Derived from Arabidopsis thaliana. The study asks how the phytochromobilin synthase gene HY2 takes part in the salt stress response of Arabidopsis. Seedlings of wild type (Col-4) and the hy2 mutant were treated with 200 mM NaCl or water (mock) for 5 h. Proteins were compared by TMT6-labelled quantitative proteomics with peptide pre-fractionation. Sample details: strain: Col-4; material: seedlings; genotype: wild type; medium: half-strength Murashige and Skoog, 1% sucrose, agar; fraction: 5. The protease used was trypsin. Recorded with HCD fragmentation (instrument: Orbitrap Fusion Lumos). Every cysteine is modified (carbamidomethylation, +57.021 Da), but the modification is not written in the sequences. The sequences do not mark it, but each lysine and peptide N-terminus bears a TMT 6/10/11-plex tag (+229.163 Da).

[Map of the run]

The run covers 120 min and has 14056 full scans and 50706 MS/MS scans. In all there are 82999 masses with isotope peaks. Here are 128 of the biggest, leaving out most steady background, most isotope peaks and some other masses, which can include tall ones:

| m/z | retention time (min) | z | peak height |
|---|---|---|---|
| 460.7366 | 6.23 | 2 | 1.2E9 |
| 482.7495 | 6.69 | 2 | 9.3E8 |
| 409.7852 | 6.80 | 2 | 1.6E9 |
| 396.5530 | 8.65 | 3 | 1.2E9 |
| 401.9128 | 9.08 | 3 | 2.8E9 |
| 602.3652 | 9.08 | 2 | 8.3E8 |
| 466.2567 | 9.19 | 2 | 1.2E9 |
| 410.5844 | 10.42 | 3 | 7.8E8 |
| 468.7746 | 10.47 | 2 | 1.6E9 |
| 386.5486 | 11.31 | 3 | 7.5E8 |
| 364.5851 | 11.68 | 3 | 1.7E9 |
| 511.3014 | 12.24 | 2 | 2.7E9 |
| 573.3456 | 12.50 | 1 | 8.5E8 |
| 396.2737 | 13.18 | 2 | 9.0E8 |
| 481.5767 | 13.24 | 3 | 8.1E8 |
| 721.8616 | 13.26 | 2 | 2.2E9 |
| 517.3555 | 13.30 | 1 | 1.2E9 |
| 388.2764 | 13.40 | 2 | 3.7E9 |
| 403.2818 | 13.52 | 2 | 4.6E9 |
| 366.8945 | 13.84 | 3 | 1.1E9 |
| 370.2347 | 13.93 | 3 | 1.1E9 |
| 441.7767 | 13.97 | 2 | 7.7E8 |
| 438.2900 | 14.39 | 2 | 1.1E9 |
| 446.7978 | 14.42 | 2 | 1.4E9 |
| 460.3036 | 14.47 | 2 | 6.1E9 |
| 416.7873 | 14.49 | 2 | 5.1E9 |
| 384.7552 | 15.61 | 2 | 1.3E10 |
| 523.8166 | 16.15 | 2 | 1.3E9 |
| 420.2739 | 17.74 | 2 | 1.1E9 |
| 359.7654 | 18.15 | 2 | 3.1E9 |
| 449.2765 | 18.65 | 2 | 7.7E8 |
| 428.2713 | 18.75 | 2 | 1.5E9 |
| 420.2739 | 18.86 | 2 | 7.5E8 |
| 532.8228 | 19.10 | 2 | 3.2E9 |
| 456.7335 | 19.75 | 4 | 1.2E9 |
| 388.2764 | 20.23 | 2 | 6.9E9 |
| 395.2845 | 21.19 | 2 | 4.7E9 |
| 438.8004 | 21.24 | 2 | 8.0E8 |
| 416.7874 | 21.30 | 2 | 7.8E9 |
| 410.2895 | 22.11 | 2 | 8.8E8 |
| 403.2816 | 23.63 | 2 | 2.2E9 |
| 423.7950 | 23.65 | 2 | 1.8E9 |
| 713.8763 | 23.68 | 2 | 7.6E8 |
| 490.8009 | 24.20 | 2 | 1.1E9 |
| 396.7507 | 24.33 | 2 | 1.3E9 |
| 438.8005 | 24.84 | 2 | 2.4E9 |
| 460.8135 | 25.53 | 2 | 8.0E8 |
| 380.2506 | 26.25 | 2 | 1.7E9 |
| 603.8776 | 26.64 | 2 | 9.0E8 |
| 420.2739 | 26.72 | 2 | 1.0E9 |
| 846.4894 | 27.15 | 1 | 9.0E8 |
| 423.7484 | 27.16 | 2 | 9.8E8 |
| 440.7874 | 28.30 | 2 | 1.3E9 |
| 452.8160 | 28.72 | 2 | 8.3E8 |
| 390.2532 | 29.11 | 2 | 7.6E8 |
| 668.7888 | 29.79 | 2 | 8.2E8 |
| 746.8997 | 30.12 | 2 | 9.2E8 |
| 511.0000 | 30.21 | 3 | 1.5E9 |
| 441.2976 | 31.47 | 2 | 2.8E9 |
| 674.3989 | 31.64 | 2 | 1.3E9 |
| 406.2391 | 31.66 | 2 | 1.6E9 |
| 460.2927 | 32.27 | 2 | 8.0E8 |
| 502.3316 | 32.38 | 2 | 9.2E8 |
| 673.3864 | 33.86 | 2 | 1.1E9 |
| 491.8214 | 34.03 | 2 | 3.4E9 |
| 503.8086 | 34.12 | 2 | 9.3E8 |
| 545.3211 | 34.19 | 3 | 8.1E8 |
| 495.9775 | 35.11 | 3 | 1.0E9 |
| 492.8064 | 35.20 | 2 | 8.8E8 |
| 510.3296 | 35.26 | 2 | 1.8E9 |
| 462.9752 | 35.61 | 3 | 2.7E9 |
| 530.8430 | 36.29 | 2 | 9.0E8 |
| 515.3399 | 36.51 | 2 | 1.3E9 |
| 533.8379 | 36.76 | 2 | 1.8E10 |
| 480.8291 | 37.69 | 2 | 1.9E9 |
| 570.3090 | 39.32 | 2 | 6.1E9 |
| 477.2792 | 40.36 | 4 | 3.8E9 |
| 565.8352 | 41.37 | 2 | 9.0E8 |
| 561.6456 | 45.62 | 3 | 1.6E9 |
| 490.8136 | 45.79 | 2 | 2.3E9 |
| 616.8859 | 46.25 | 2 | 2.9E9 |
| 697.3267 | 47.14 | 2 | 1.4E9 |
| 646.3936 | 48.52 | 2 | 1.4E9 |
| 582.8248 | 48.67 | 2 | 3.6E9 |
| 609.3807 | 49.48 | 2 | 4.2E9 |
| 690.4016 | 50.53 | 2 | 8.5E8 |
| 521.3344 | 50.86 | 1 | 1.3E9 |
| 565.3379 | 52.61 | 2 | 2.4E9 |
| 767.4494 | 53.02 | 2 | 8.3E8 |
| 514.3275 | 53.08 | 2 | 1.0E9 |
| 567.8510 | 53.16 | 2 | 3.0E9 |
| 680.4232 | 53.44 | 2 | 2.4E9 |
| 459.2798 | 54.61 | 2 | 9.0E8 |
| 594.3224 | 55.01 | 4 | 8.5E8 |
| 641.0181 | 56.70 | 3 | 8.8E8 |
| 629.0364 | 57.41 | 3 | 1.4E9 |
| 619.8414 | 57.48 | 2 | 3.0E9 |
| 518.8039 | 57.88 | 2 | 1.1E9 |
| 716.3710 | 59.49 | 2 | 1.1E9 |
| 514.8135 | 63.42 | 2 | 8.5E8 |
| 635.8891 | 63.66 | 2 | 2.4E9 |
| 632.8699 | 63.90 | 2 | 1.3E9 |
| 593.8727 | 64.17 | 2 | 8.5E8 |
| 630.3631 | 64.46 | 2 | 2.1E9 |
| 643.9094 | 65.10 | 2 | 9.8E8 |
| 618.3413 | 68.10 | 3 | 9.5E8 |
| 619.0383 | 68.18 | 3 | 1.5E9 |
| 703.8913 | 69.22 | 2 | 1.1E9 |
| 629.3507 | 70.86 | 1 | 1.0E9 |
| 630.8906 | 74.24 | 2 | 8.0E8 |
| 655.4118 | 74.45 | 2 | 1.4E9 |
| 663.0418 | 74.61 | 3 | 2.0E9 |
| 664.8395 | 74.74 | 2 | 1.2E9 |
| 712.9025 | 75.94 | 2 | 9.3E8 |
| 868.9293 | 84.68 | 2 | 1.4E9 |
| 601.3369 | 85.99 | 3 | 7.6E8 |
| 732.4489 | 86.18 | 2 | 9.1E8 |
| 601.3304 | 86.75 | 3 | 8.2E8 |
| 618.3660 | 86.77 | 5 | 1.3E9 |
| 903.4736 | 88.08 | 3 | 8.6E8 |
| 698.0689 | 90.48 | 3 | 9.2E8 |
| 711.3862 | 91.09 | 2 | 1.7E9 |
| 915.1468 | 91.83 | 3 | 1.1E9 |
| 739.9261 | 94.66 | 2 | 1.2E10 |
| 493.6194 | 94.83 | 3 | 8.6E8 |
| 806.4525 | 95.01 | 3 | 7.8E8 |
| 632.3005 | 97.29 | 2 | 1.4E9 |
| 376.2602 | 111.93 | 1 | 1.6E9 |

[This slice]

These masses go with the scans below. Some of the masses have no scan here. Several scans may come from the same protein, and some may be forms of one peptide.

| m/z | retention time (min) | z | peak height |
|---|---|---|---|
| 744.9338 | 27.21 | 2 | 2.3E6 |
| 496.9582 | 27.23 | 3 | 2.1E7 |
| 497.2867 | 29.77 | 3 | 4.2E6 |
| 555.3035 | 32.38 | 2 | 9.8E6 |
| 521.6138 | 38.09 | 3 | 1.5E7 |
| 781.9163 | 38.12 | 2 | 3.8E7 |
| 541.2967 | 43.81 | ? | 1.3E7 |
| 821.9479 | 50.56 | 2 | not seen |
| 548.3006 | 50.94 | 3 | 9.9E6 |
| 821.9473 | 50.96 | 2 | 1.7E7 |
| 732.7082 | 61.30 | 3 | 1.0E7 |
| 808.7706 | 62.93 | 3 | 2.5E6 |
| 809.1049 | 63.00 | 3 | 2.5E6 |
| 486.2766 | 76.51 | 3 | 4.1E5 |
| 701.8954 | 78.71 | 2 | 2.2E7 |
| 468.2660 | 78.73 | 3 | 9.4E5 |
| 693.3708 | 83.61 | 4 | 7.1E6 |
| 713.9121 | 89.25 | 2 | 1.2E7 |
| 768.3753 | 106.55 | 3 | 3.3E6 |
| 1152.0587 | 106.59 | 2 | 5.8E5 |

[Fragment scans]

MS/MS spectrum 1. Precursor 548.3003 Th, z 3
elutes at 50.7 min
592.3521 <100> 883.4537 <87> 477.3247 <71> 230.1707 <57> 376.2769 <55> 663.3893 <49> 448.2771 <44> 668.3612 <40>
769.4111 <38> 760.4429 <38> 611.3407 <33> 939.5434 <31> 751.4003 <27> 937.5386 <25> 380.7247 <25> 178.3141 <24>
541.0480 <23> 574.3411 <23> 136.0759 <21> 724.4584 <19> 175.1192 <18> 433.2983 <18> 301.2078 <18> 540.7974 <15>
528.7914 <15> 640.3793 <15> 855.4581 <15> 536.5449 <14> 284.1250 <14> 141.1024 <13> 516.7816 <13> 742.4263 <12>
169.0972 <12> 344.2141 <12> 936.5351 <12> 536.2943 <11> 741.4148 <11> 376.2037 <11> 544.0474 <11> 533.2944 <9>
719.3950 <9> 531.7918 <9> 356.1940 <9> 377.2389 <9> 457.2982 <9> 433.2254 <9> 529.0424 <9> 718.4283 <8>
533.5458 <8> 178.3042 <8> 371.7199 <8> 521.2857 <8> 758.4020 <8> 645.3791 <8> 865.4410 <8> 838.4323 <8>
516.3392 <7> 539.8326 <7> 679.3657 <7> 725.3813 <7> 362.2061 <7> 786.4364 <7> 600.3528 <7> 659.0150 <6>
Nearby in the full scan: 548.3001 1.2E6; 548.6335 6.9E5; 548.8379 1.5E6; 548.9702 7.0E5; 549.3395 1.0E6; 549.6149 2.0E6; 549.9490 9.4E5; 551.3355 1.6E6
Peak annotations:
y(1) +K	376.2769
y(2) +T	477.3247
y(3) +D	592.3521
y(4) +A	663.3893
y(5) +P	760.4429
y(5)++	380.7247
y(8)++ +GTN	516.7816
b(1) +A	301.2078
b(2) +F	448.2771
b(3) +Y	611.3407
b(4) +G	668.3612
b(5) +T	769.4111
b(6) +N	883.4537
y(3)-H2O	574.3411
y(4)-H2O	645.3791
y(5)-H2O	742.4263
y(5)-H2O++	371.7199
b(5)-H2O	751.4003
b(6)-H2O	865.4410
a(5)	741.4148
a(6)	855.4581
internal-PA-CO	141.1024
internal-PA	169.0972
internal-PAD	284.1250
imm. Y	136.0759
tag ion	230.1707
Interpretation: AFYGTNPADTK
Confidence in the match: very strong
From: Allene oxide synthase, chloroplastic (CYP74A, Q96242)

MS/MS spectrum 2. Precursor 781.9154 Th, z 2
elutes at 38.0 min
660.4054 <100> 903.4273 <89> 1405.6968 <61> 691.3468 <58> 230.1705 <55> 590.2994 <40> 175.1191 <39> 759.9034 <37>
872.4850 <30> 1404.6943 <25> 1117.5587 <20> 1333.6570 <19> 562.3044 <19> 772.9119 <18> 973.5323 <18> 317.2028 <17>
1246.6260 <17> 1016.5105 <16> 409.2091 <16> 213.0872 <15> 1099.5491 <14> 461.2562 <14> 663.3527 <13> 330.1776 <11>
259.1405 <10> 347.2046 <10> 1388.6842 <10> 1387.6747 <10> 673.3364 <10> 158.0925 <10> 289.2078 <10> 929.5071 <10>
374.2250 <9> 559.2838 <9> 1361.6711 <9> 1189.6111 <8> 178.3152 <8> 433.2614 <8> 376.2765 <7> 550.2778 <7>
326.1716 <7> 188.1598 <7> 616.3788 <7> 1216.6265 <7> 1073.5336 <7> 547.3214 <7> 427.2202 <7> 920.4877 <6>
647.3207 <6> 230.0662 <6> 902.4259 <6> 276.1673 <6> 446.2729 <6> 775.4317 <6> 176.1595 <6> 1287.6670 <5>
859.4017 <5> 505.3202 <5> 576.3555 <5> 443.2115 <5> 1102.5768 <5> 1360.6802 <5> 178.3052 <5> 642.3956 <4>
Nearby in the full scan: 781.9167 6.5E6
Peak annotations:
y(1) +R	175.1191
y(2) +T	276.1673
y(3) +A	347.2046
y(4) +V	446.2729
y(5) +T	547.3214
y(6) +L	660.4054
y(7) +D	775.4317
y(8) +P	872.4850
y(9) +T	973.5323
y(10) +E	1102.5768
y(11) +S	1189.6111
y(12) +G	1246.6260
b(1) +S	317.2028
b(2) +G	374.2250
b(3) +S	461.2562
b(4) +E	590.2994
b(5) +T	691.3468
b(7) +PD	903.4273
b(8) +L	1016.5105
b(9) +T	1117.5587
b(10) +V	1216.6265
b(11) +A	1287.6670
y(1)-NH3	158.0925
y(2)-NH3	259.1405
y(3)-NH3	330.1776
y(6)-H2O	642.3956
b(5)-H2O	673.3364
b(9)-H2O	1099.5491
a(1)	289.2078
a(3)	433.2614
a(4)	562.3044
a(5)	663.3527
precursor-H2O++	772.9119
internal-PD	213.0872
internal-PDL	326.1716
internal-TPDL	427.2202
tag ion	230.1705
Interpretation: SGSETPDLTVATR
Confidence in the match: very strong
From: Allene oxide synthase, chloroplastic (CYP74A, Q96242)

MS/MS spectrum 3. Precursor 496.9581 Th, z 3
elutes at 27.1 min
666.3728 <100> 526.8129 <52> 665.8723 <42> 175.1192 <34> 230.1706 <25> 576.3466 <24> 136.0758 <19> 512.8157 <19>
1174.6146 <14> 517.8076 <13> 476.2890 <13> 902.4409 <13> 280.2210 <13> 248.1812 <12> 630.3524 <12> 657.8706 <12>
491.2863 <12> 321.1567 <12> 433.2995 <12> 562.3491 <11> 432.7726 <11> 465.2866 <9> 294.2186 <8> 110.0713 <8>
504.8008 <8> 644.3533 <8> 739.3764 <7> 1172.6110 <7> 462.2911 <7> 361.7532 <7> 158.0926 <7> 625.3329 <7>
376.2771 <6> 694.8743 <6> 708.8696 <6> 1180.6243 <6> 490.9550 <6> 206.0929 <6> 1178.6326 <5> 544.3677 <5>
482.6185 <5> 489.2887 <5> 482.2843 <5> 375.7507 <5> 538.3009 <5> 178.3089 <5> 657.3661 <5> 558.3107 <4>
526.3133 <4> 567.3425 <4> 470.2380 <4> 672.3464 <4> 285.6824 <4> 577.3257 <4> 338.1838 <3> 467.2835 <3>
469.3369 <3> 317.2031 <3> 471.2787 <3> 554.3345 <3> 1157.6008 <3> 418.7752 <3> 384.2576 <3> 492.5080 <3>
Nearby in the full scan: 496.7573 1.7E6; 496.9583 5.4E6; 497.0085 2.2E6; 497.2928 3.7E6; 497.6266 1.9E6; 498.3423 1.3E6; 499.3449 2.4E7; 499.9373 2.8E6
Peak annotations:
y(1) +R	175.1192
y(2) +Y	338.1838
y(4) +TV	538.3009
y(5) +S	625.3329
y(6) +N	739.3764
y(7) +Y	902.4409
b(1)++ +K	294.2186
b(2)++ +Y	375.7507
b(3)++ +N	432.7726
b(4)++ +S	476.2890
b(5)++ +T	526.8129
b(6)++ +V	576.3466
y(1)-NH3	158.0926
y(2)-NH3	321.1567
b(4)-H2O++	467.2835
b(5)-H2O++	517.8076
b(6)-H2O++	567.3425
precursor-H2O+++	490.9550
precursor-NH3+++	491.2863
imm. Y	136.0758
tag ion	230.1706
Interpretation: KYNSTVYR
Confidence in the match: very strong
From: Allene oxide synthase, chloroplastic (CYP74A, Q96242)

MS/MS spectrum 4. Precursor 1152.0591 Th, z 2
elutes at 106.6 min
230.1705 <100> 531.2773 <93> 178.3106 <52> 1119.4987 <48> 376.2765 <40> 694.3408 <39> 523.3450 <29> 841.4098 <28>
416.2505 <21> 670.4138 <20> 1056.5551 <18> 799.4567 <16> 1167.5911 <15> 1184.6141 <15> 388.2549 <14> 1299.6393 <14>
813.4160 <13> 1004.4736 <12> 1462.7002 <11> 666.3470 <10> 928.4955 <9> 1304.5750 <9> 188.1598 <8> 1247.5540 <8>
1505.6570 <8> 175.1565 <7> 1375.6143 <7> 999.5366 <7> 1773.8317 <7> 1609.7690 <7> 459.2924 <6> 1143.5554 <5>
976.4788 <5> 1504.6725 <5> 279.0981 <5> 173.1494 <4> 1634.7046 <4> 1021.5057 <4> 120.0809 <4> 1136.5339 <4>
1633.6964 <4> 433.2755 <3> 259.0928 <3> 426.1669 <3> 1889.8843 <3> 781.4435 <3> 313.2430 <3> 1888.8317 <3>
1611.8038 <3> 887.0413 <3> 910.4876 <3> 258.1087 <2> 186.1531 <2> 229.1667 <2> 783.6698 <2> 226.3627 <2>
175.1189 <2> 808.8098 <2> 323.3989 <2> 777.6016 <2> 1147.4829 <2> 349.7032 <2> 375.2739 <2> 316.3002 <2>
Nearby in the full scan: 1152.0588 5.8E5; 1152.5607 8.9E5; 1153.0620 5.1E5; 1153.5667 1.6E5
Peak annotations:
y(1) +K	376.2765
y(2) +F	523.3450
y(3) +F	670.4138
y(4) +E	799.4567
y(5) +E	928.4955
y(6) +A	999.5366
y(7) +G	1056.5551
y(8) +Q	1184.6141
y(9) +D	1299.6393
y(10) +Y	1462.7002
y(11) +F	1609.7690
b(1) +W	416.2505
b(2) +D	531.2773
b(3) +Y	694.3408
b(4) +F	841.4098
b(5) +Y	1004.4736
b(6) +D	1119.4987
b(7) +Q	1247.5540
b(8) +G	1304.5750
b(9) +A	1375.6143
b(10) +E	1504.6725
b(11) +E	1633.6964
y(4)-H2O	781.4435
y(5)-H2O	910.4876
y(8)-NH3	1167.5911
a(1)	388.2549
a(3)	666.3470
a(4)	813.4160
a(5)	976.4788
precursor-NH3++	1143.5554
internal-GAE	258.1087
internal-EE	259.0928
internal-DY	279.0981
internal-DYF	426.1669
imm. F	120.0809
tag ion	230.1705
b(11) M+1	1634.7046
Interpretation: WDYFYDQGAEEFFK
Confidence in the match: very strong
From: Allene oxide synthase, chloroplastic (CYP74A, Q96242)

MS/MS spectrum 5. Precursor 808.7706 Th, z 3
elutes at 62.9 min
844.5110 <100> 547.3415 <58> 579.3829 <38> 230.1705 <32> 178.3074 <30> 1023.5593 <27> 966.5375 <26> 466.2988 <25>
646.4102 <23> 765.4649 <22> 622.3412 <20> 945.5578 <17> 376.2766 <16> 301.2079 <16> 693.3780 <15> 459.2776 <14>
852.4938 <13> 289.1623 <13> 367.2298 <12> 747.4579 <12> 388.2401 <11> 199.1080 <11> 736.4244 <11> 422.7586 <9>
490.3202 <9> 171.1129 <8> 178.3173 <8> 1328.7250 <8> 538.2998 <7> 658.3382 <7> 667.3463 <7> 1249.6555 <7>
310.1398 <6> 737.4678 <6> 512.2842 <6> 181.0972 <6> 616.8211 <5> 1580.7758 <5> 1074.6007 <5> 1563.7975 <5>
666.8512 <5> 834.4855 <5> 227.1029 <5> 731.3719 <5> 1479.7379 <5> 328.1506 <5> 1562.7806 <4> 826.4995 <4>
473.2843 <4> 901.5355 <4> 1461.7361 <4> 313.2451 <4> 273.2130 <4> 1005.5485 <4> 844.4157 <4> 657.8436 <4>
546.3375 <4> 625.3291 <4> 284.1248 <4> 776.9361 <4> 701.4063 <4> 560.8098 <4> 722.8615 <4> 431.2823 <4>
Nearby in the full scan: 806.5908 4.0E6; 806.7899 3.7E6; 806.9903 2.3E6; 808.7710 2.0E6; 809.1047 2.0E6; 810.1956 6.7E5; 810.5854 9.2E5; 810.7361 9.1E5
Peak annotations:
y(1) +K	376.2766
y(2) +N	490.3202
y(3) +G	547.3415
y(4) +V	646.4102
y(5) +T	747.4579
y(6) +P	844.5110
y(6)++	422.7586
y(7) +T	945.5578
y(7)++	473.2843
y(8) +E	1074.6007
b(1) +H	367.2298
b(2) +V	466.2988
b(3) +L	579.3829
b(4) +W	765.4649
b(5) +S	852.4938
b(6) +N	966.5375
b(7) +G	1023.5593
b(7)++	512.2842
b(8)++ +P	560.8098
b(9) +E	1249.6555
b(9)++	625.3291
b(11) +TE	1479.7379
y(6)-H2O	826.4995
b(5)-H2O	834.4855
b(7)-H2O	1005.5485
b(9)-NH3++	616.8211
b(10)-H2O++	666.8512
b(10)-NH3++	667.3463
b(11)-H2O	1461.7361
b(11)-H2O++	731.3719
b(12)-H2O	1562.7806
a(4)	737.4678
internal-TP-CO	171.1129
internal-TP-H2O	181.0972
internal-TP	199.1080
internal-PE	227.1029
internal-GPE	284.1248
internal-PET-H2O	310.1398
internal-PET	328.1506
tag ion	230.1705
b(12)-H2O M+1	1563.7975
Interpretation: HVLWSNGPETETPTVGNK
Confidence in the match: very strong
From: Allene oxide synthase, chloroplastic (CYP74A, Q96242)

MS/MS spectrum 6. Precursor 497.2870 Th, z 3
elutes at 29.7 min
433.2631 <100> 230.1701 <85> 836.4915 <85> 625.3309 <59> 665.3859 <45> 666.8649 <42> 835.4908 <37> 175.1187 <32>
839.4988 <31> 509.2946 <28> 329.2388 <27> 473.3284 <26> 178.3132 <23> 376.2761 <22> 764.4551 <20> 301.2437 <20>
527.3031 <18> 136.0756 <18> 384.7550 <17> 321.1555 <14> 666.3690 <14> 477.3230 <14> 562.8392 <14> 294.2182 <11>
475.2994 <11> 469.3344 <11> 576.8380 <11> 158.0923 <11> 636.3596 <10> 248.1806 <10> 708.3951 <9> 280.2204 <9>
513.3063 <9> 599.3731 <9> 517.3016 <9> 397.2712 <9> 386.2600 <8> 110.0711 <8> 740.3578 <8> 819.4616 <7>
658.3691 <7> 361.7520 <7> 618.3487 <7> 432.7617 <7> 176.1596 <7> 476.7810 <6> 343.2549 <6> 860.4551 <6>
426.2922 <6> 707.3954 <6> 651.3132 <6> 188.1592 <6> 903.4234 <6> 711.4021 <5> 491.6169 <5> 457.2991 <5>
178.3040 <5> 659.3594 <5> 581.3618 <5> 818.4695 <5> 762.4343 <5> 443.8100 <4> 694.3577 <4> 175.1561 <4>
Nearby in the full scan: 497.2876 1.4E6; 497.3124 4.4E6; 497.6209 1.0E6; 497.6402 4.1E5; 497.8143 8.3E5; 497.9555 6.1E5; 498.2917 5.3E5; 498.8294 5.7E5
Compared with scan 3, this peptide measures about 0.99 Da heavier. Recurring here: scan 3's b(1)++, y(1) and y(5). Shifted by that mass, divided by the ion's charge: that scan's b(3)++ to 433.2631, b(4)++ to 476.7810, b(5)++ to 527.3031, b(6)++ to 576.8380, y(6) to 740.3578.
Peak annotations:
y(1) +R	175.1187
y(5)	625.3309
y(6) +N[+0.9840]	740.3578
y(7) +Y	903.4234
b(1)++ +K	294.2182
b(3)++ +YN[+0.9840]	433.2631
b(4)++ +S	476.7810
b(5)++ +T	527.3031
b(6)++ +V	576.8380
b(7)++ +Y	658.3691
y(1)-NH3	158.0923
y(2)-NH3	321.1555
imm. Y	136.0756
tag ion	230.1701
Interpretation: KYN[+0.9840]STVYR
Confidence in the match: very strong
From: Allene oxide synthase, chloroplastic (CYP74A, Q96242)

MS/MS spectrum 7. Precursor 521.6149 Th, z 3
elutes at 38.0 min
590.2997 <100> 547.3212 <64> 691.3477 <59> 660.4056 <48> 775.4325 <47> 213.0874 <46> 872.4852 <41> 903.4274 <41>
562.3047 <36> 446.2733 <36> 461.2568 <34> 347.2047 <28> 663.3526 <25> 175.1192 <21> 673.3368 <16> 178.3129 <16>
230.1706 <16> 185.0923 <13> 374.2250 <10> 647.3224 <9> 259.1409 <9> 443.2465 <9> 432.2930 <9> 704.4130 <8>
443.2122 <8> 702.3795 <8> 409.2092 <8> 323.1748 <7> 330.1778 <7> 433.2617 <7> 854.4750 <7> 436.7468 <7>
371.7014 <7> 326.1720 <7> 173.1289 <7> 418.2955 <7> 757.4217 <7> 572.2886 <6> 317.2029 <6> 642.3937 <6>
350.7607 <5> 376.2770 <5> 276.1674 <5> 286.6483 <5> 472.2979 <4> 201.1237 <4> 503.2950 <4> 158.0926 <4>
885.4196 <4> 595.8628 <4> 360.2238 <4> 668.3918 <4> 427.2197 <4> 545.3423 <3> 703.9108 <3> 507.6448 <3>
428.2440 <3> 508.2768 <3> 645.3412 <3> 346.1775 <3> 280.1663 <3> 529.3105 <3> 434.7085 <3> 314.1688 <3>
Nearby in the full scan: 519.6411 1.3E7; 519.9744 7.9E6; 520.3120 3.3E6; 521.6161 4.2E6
Same neutral mass as scan 2, in a different charge state and at about the same time. Recurring here: scan 2's y(1), y(2), y(3), y(4), y(5), y(6), y(7) and y(8).
Peak annotations:
y(1) +R	175.1192
y(2) +T	276.1674
y(3) +A	347.2047
y(4) +V	446.2733
y(5) +T	547.3212
y(6) +L	660.4056
y(7) +D	775.4325
y(8) +P	872.4852
y(8)++	436.7468
b(1) +S	317.2029
b(2) +G	374.2250
b(3) +S	461.2568
b(4) +E	590.2997
b(5) +T	691.3477
b(7) +PD	903.4274
y(1)-NH3	158.0926
y(2)-NH3	259.1409
y(3)-NH3	330.1778
y(5)-H2O	529.3105
y(6)-H2O	642.3937
y(7)-H2O	757.4217
y(8)-H2O	854.4750
b(3)-H2O	443.2465
b(4)-H2O	572.2886
b(5)-H2O	673.3368
b(7)-H2O	885.4196
a(3)	433.2617
a(4)	562.3047
a(5)	663.3526
internal-TV-CO	173.1289
internal-PD-CO	185.0923
internal-TV	201.1237
internal-PD	213.0874
internal-PDL	326.1720
internal-TPDL	427.2197
tag ion	230.1706
Interpretation: SGSETPDLTVATR
Confidence in the match: very strong
From: Allene oxide synthase, chloroplastic (CYP74A, Q96242)

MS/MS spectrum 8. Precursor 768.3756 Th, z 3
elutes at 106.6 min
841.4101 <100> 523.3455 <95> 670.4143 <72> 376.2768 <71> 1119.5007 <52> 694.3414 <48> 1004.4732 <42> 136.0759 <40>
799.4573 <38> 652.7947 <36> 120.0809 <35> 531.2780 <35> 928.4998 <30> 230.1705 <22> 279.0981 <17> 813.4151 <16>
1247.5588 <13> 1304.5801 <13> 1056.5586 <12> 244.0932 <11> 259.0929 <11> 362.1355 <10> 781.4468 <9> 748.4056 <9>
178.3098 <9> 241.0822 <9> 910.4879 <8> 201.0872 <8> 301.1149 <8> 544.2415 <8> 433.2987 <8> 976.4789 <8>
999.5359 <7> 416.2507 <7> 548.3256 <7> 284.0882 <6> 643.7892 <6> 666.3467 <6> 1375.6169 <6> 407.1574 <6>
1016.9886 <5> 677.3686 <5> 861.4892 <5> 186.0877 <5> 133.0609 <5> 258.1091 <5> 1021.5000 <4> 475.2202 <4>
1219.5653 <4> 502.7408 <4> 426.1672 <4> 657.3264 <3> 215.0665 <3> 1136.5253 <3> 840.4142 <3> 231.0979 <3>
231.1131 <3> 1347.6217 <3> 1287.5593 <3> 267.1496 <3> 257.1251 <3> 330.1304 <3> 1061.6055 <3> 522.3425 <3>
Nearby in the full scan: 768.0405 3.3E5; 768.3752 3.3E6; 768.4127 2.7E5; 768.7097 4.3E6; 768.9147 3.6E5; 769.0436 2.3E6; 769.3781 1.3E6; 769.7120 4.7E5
The same neutral mass as scan 4, at another charge and at about the same time. Recurring here: scan 4's b(9), y(1), y(2), y(3), y(4), y(5), y(6) and y(7).
Peak annotations:
y(1) +K	376.2768
y(2) +F	523.3455
y(3) +F	670.4143
y(4) +E	799.4573
y(5) +E	928.4998
y(6) +A	999.5359
y(7) +G	1056.5586
b(1) +W	416.2507
b(2) +D	531.2780
b(3) +Y	694.3414
b(4) +F	841.4101
b(5) +Y	1004.4732
b(6) +D	1119.5007
b(7) +Q	1247.5588
b(8) +G	1304.5801
b(9) +A	1375.6169
y(4)-H2O	781.4468
y(5)-H2O	910.4879
b(8)-NH3	1287.5593
a(3)	666.3467
a(4)	813.4151
a(5)	976.4789
a(7)	1219.5653
a(9)	1347.6217
internal-QG	186.0877
internal-AE	201.0872
internal-EE-CO	231.0979
internal-EE-H2O	241.0822
internal-DQ	244.0932
internal-QGA	257.1251
internal-GAE	258.1091
internal-EE	259.0929
internal-DY	279.0981
internal-DQG	301.1149
internal-AEE	330.1304
internal-YDQ	407.1574
internal-DYF	426.1672
imm. F	120.0809
imm. Y	136.0759
tag ion	230.1705
Interpretation: WDYFYDQGAEEFFK
Confidence in the match: very strong
From: Allene oxide synthase, chloroplastic (CYP74A, Q96242)

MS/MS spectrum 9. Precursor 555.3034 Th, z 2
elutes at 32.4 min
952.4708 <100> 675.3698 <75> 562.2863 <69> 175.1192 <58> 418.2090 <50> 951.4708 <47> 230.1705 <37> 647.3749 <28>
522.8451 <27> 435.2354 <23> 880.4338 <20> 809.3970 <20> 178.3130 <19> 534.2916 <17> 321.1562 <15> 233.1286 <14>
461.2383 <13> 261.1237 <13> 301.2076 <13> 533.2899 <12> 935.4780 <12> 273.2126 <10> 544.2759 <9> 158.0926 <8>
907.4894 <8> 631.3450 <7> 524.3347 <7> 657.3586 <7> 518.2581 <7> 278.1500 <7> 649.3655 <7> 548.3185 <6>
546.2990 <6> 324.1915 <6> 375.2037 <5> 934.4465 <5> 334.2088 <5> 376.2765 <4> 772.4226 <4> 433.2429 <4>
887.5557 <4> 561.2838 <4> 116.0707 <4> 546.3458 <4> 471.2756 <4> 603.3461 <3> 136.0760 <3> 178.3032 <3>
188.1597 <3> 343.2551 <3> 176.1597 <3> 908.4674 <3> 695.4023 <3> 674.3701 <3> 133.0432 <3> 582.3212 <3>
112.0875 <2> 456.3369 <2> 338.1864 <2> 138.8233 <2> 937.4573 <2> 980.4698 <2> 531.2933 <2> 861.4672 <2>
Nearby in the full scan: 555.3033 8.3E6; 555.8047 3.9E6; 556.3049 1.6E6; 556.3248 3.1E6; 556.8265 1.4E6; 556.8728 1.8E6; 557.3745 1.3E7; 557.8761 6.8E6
Peak annotations:
y(1) +R	175.1192
y(2) +Y	338.1864
y(3) +P	435.2354
y(4) +I	548.3185
y(5) +T	649.3655
y(6) +C	809.3970
b(1) +A	301.2076
b(2) +C	461.2383
b(3) +T	562.2863
b(4) +I	675.3698
b(5) +P	772.4226
b(6) +Y	935.4780
y(1)-NH3	158.0926
y(2)-NH3	321.1562
y(3)-NH3	418.2090
y(4)-NH3	531.2933
b(3)-H2O	544.2759
b(4)-H2O	657.3586
a(1)	273.2126
a(2)	433.2429
a(3)	534.2916
a(4)	647.3749
a(6)	907.4894
precursor-H2O++	546.2990
internal-PY-CO	233.1286
internal-PY	261.1237
imm. R-NH3	112.0875
imm. C(cam)	133.0432
imm. Y	136.0760
tag ion	230.1705
Interpretation: ACTIPYR
Confidence in the match: very strong
From: Damage-control phosphatase At2g17340 (At2g17340, Q949P3)

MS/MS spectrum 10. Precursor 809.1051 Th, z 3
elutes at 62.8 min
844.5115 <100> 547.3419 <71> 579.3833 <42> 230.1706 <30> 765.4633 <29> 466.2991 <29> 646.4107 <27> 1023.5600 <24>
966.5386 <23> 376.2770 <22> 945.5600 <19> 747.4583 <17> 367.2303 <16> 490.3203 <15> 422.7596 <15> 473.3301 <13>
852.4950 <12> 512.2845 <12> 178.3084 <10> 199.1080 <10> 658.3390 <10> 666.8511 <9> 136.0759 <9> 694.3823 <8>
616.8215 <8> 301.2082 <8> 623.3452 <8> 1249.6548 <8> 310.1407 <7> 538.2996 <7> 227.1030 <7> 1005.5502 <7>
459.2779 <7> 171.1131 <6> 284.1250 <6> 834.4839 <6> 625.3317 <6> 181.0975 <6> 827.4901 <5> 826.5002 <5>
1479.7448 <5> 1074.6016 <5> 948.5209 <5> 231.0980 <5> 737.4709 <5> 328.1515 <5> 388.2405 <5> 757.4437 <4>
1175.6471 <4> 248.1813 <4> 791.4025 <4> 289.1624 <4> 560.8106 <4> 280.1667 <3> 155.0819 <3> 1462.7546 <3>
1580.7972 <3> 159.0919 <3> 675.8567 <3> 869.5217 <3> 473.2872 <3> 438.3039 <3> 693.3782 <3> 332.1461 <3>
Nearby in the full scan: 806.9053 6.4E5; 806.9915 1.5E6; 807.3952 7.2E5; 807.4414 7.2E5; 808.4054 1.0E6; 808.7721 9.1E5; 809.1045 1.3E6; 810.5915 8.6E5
Peak annotations:
y(1) +K	376.2770
y(2) +N	490.3203
y(3) +G	547.3419
y(4) +V	646.4107
y(5) +T	747.4583
y(6) +P	844.5115
y(6)++	422.7596
y(7) +T	945.5600
y(7)++	473.2872
y(8) +E	1074.6016
y(9) +T	1175.6471
b(1) +H	367.2303
b(2) +V	466.2991
b(3) +L	579.3833
b(4) +W	765.4633
b(5) +S	852.4950
b(6) +N	966.5386
b(7) +G	1023.5600
b(7)++	512.2845
b(8)++ +P	560.8106
b(9) +E	1249.6548
b(9)++	625.3317
b(10)++ +T	675.8567
b(11) +E	1479.7448
b(12) +T	1580.7972
y(6)-H2O	826.5002
y(6)-NH3	827.4901
b(5)-H2O	834.4839
b(6)-H2O	948.5209
b(7)-H2O	1005.5502
b(9)-NH3++	616.8215
b(10)-H2O++	666.8511
a(2)	438.3039
a(4)	737.4709
internal-GP	155.0819
internal-TP-CO	171.1131
internal-TP-H2O	181.0975
internal-TP	199.1080
internal-PE	227.1030
internal-ET	231.0980
internal-GPE	284.1250
internal-PET-H2O	310.1407
internal-PET	328.1515
internal-TET	332.1461
imm. W	159.0919
tag ion	230.1706
Interpretation: HVLWSNGPETETPTVGNK as its M+1 isotope
Confidence in the match: very strong
From: Allene oxide synthase, chloroplastic (CYP74A, Q96242)

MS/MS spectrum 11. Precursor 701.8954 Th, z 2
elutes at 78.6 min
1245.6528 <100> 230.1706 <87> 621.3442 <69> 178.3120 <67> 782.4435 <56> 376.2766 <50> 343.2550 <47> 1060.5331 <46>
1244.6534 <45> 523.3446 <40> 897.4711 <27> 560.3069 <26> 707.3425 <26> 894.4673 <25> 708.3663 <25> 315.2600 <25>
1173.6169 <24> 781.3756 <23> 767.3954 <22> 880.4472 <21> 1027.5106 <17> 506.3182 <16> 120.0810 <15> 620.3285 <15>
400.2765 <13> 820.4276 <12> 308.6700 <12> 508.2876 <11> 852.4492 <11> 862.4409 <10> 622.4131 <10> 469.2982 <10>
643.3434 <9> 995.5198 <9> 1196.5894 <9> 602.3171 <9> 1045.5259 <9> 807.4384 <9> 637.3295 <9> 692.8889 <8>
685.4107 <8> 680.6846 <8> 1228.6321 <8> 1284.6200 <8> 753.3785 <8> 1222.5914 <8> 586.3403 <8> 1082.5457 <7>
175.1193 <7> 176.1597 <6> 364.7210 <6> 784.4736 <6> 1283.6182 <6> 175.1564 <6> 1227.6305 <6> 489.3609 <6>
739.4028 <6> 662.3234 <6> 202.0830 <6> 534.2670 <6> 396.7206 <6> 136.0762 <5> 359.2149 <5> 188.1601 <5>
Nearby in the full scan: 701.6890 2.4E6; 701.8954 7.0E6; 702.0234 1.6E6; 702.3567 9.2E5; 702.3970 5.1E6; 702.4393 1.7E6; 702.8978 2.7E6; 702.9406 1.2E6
Peak annotations:
y(1) +K	376.2766
y(2) +F	523.3446
y(3) +V	622.4131
y(4) +C	782.4435
y(5) +D	897.4711
y(6) +Y	1060.5331
b(1) +L	343.2550
b(2) +Y	506.3182
b(3) +D	621.3442
b(4) +C	781.3756
b(5) +V	880.4472
b(6) +F	1027.5106
b(5)-H2O	862.4409
a(1)	315.2600
a(4)	753.3785
a(5)	852.4492
precursor-H2O++	692.8889
imm. F	120.0810
imm. Y	136.0762
tag ion	230.1706
Interpretation: LYDCVFK
Confidence in the match: very strong
From: Damage-control phosphatase At2g17340 (At2g17340, Q949P3)

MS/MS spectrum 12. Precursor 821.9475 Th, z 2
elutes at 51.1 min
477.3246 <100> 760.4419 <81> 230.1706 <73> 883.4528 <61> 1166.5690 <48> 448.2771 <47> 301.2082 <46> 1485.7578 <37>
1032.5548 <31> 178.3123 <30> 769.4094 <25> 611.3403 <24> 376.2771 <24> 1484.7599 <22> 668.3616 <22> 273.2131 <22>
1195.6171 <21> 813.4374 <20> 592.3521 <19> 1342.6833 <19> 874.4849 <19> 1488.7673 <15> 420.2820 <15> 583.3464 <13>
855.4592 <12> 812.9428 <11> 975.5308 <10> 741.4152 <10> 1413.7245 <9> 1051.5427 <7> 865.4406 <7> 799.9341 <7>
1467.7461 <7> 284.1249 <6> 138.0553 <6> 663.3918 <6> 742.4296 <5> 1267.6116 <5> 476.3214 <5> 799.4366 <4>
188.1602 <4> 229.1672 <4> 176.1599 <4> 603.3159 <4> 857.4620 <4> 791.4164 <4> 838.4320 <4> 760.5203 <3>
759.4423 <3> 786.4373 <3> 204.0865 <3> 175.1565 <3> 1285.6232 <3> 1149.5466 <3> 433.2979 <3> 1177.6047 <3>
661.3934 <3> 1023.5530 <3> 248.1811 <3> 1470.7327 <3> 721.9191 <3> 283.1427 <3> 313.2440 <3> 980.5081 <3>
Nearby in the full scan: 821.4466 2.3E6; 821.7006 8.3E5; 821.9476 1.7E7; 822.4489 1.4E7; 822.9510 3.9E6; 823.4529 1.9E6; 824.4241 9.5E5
The same neutral mass as scan 1, at another charge and at about the same time. The peaks in common include scan 1's b(4), b(5), b(6), y(1), y(2), y(3), y(4) and y(5).
Peak annotations:
y(1) +K	376.2771
y(2) +T	477.3246
y(3) +D	592.3521
y(4) +A	663.3918
y(5) +P	760.4419
y(6) +N	874.4849
y(7) +T	975.5308
y(8) +G	1032.5548
y(9) +Y	1195.6171
y(10) +F	1342.6833
b(1) +A	301.2082
b(2) +F	448.2771
b(3) +Y	611.3403
b(4) +G	668.3616
b(5) +T	769.4094
b(6) +N	883.4528
b(7) +P	980.5081
b(8) +A	1051.5427
b(9) +D	1166.5690
b(10) +T	1267.6116
y(5)-H2O	742.4296
y(6)-NH3	857.4620
y(9)-H2O	1177.6047
b(6)-H2O	865.4406
b(9)-NH3	1149.5466
a(1)	273.2131
a(2)	420.2820
a(3)	583.3464
a(5)	741.4152
a(6)	855.4592
a(8)	1023.5530
precursor-H2O++	812.9428
precursor-NH3++	813.4374
internal-NPA	283.1427
internal-PAD	284.1249
tag ion	230.1706
Interpretation: AFYGTNPADTK
Confidence in the match: very strong
From: Allene oxide synthase, chloroplastic (CYP74A, Q96242)

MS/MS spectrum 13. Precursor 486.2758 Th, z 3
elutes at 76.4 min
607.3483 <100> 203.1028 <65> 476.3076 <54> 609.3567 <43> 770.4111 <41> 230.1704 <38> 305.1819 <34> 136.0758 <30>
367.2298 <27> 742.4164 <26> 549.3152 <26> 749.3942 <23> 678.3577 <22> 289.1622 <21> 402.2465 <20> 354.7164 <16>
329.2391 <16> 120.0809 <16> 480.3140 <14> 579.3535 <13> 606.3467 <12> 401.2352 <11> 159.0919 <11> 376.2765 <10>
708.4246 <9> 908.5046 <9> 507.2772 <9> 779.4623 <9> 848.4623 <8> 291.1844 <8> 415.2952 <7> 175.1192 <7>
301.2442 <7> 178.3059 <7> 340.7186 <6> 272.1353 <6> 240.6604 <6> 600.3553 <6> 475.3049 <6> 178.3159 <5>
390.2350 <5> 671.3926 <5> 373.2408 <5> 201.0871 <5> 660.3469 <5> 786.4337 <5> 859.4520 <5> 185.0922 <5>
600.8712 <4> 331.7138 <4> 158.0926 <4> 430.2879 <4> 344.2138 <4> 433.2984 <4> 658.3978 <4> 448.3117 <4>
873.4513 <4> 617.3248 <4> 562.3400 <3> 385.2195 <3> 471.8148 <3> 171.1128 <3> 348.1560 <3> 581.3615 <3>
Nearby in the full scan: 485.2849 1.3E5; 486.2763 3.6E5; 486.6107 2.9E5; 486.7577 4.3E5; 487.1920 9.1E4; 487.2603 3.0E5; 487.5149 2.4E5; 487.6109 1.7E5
Peak annotations:
y(1) +R	175.1192
y(3) +GG	289.1622
y(4) +L	402.2465
y(5) +F	549.3152
y(6) +E	678.3577
y(7) +A	749.3942
y(8) +V	848.4623
b(1) +H	367.2298
b(2) +L	480.3140
b(2)++	240.6604
b(3) +E	609.3567
b(3)++	305.1819
b(4) +V	708.4246
b(4)++	354.7164
b(5) +A	779.4623
b(5)++	390.2350
b(6) +E	908.5046
y(1)-NH3	158.0926
y(3)-NH3	272.1353
y(4)-NH3	385.2195
y(6)-H2O	660.3469
a(3)	581.3615
internal-AEF	348.1560
imm. F	120.0809
tag ion	230.1704
Interpretation: HLEVAEFLGGR
Confidence in the match: very strong
From: Damage-control phosphatase At2g17340 (At2g17340, Q949P3)

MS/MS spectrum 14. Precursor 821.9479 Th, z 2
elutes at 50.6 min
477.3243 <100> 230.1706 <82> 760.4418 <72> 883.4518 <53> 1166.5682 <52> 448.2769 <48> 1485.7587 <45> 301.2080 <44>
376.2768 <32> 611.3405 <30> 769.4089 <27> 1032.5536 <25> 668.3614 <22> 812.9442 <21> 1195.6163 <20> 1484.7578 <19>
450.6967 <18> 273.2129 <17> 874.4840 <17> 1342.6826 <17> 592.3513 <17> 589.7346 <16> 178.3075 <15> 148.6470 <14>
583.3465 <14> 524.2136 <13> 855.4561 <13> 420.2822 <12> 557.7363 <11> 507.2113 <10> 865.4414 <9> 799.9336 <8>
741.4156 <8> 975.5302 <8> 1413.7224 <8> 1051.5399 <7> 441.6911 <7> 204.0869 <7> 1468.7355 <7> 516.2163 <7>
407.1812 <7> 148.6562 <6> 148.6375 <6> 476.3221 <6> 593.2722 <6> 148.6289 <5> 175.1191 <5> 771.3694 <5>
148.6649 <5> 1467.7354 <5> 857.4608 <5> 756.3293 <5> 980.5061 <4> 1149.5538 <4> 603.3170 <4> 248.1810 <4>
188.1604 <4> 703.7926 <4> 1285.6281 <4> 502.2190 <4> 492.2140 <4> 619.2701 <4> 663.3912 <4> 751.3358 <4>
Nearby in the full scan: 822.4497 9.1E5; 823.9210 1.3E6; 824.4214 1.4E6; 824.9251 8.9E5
The same precursor as scan 12. Shared peaks include that scan's y(3), y(4), y(5), y(6), y(7), y(8), y(9) and y(10).
Peak annotations:
y(1) +K	376.2768
y(2) +T	477.3243
y(3) +D	592.3513
y(4) +A	663.3912
y(5) +P	760.4418
y(6) +N	874.4840
y(7) +T	975.5302
y(8) +G	1032.5536
y(9) +Y	1195.6163
y(10) +F	1342.6826
b(1) +A	301.2080
b(2) +F	448.2769
b(3) +Y	611.3405
b(4) +G	668.3614
b(5) +T	769.4089
b(6) +N	883.4518
b(7) +P	980.5061
b(8) +A	1051.5399
b(9) +D	1166.5682
y(6)-NH3	857.4608
b(6)-H2O	865.4414
a(1)	273.2129
a(2)	420.2822
a(3)	583.3465
a(5)	741.4156
a(6)	855.4561
precursor-H2O++	812.9442
tag ion	230.1706
Interpretation: AFYGTNPADTK
Confidence in the match: very strong
From: Allene oxide synthase, chloroplastic (CYP74A, Q96242)

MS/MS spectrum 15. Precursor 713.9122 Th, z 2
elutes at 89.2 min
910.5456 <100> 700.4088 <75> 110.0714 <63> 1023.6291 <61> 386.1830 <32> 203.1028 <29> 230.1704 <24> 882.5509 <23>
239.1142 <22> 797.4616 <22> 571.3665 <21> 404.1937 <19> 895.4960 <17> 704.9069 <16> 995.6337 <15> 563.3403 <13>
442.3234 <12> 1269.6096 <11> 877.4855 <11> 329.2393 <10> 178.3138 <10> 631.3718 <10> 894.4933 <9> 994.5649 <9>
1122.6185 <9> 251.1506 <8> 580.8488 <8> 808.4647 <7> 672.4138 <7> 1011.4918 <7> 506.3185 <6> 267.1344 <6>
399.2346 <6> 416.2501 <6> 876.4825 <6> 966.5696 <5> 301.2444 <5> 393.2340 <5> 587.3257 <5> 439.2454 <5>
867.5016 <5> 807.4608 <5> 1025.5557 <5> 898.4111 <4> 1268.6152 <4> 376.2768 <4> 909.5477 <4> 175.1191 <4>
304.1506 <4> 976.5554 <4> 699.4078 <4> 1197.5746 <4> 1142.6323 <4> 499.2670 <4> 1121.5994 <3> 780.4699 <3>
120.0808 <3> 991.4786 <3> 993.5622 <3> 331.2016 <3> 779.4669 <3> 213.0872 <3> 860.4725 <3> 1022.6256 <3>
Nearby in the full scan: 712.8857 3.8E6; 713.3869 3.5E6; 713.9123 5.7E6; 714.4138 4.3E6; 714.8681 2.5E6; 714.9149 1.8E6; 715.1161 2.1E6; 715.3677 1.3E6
Peak annotations:
y(2) +TF	267.1344
y(3) +H	404.1937
b(1) +V	329.2393
b(2) +I	442.3234
b(3) +E	571.3665
b(4) +E	700.4088
b(5) +P	797.4616
b(6) +L	910.5456
b(7) +I	1023.6291
b(8)++ +H	580.8488
b(9)++ +T	631.3718
y(3)-H2O	386.1830
y(4)-H2O	499.2670
a(1)	301.2444
a(4)	672.4138
a(6)	882.5509
a(7)	995.6337
precursor-H2O++	704.9069
internal-HT	239.1142
internal-IH	251.1506
imm. H	110.0714
imm. F	120.0808
tag ion	230.1704
Interpretation: VIEEPLIHTF
Confidence in the match: very strong
From: Allene oxide synthase, chloroplastic (CYP74A, Q96242)

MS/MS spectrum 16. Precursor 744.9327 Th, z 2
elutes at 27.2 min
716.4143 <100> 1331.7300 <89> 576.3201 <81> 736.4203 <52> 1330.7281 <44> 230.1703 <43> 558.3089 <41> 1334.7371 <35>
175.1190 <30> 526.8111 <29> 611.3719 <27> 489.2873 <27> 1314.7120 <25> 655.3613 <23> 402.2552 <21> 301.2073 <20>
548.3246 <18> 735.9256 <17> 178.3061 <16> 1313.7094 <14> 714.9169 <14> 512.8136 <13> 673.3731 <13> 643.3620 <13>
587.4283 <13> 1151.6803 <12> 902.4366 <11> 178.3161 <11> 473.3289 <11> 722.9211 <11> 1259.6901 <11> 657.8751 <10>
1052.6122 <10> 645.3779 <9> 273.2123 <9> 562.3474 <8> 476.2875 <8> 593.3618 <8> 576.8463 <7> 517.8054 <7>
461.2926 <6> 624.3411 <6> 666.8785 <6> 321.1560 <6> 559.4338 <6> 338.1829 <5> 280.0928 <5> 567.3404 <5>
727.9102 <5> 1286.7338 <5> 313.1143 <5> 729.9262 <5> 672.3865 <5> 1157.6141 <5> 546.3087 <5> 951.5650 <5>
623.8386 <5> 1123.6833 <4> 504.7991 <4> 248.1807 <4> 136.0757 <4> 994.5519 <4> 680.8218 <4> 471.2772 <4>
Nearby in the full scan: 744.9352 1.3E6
Same neutral mass as scan 3, at another charge and at about the same time. Recurring here: that scan's b(4)++, b(5)++, y(1), y(2) and y(7).
Peak annotations:
y(1) +R	175.1190
y(2) +Y	338.1829
y(7)	902.4366
b(1) +K	587.4283
b(4) +YNS	951.5650
b(4)++	476.2875
b(5) +T	1052.6122
b(5)++	526.8111
b(6) +V	1151.6803
b(7)++ +Y	657.8751
y(2)-NH3	321.1560
b(5)-H2O++	517.8054
b(6)-H2O++	567.3404
a(1)	559.4338
a(6)	1123.6833
precursor-H2O++	735.9256
precursor-NH3++	736.4203
imm. Y	136.0757
tag ion	230.1703
Interpretation: KYNSTVYR
Confidence in the match: very strong
From: Allene oxide synthase, chloroplastic (CYP74A, Q96242)

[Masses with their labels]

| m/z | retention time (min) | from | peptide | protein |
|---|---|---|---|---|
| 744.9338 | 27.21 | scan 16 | KYNSTVYR | CYP74A |
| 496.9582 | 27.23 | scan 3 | KYNSTVYR | CYP74A |
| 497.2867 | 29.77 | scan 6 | KYN[+0.9840]STVYR | CYP74A |
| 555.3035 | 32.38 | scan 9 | ACTIPYR | At2g17340 |
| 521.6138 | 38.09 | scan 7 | SGSETPDLTVATR | CYP74A |
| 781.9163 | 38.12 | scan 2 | SGSETPDLTVATR | CYP74A |
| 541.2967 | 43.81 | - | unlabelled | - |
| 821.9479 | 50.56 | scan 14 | AFYGTNPADTK | CYP74A |
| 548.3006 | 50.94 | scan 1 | AFYGTNPADTK | CYP74A |
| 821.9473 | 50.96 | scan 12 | AFYGTNPADTK | CYP74A |
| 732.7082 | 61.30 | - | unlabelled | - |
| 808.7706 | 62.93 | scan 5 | HVLWSNGPETETPTVGNK | CYP74A |
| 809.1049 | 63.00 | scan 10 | HVLWSNGPETETPTVGNK as its M+1 isotope | CYP74A |
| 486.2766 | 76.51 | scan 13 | HLEVAEFLGGR | At2g17340 |
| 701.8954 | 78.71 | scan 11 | LYDCVFK | At2g17340 |
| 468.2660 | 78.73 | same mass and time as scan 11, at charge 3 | LYDCVFK | At2g17340 |
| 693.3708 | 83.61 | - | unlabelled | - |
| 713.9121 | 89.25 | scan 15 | VIEEPLIHTF | CYP74A |
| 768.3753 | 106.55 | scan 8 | WDYFYDQGAEEFFK | CYP74A |
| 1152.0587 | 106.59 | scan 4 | WDYFYDQGAEEFFK | CYP74A |

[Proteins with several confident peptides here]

- Scans 1, 2, 3, 4, 5, 6, 7, 8, 10, 12, 14, 15 and 16: 6 peptides of Allene oxide synthase, chloroplastic (CYP74A, Q96242). These scans cover residues 34-46, 73-86, 91-98, 224-234, 262-271 and 452-469 of its 518 residues.
- Scans 9, 11 and 13: 3 peptides of Damage-control phosphatase At2g17340 (At2g17340, Q949P3). These scans cover residues 23-29 and 344-361 of its 367 residues.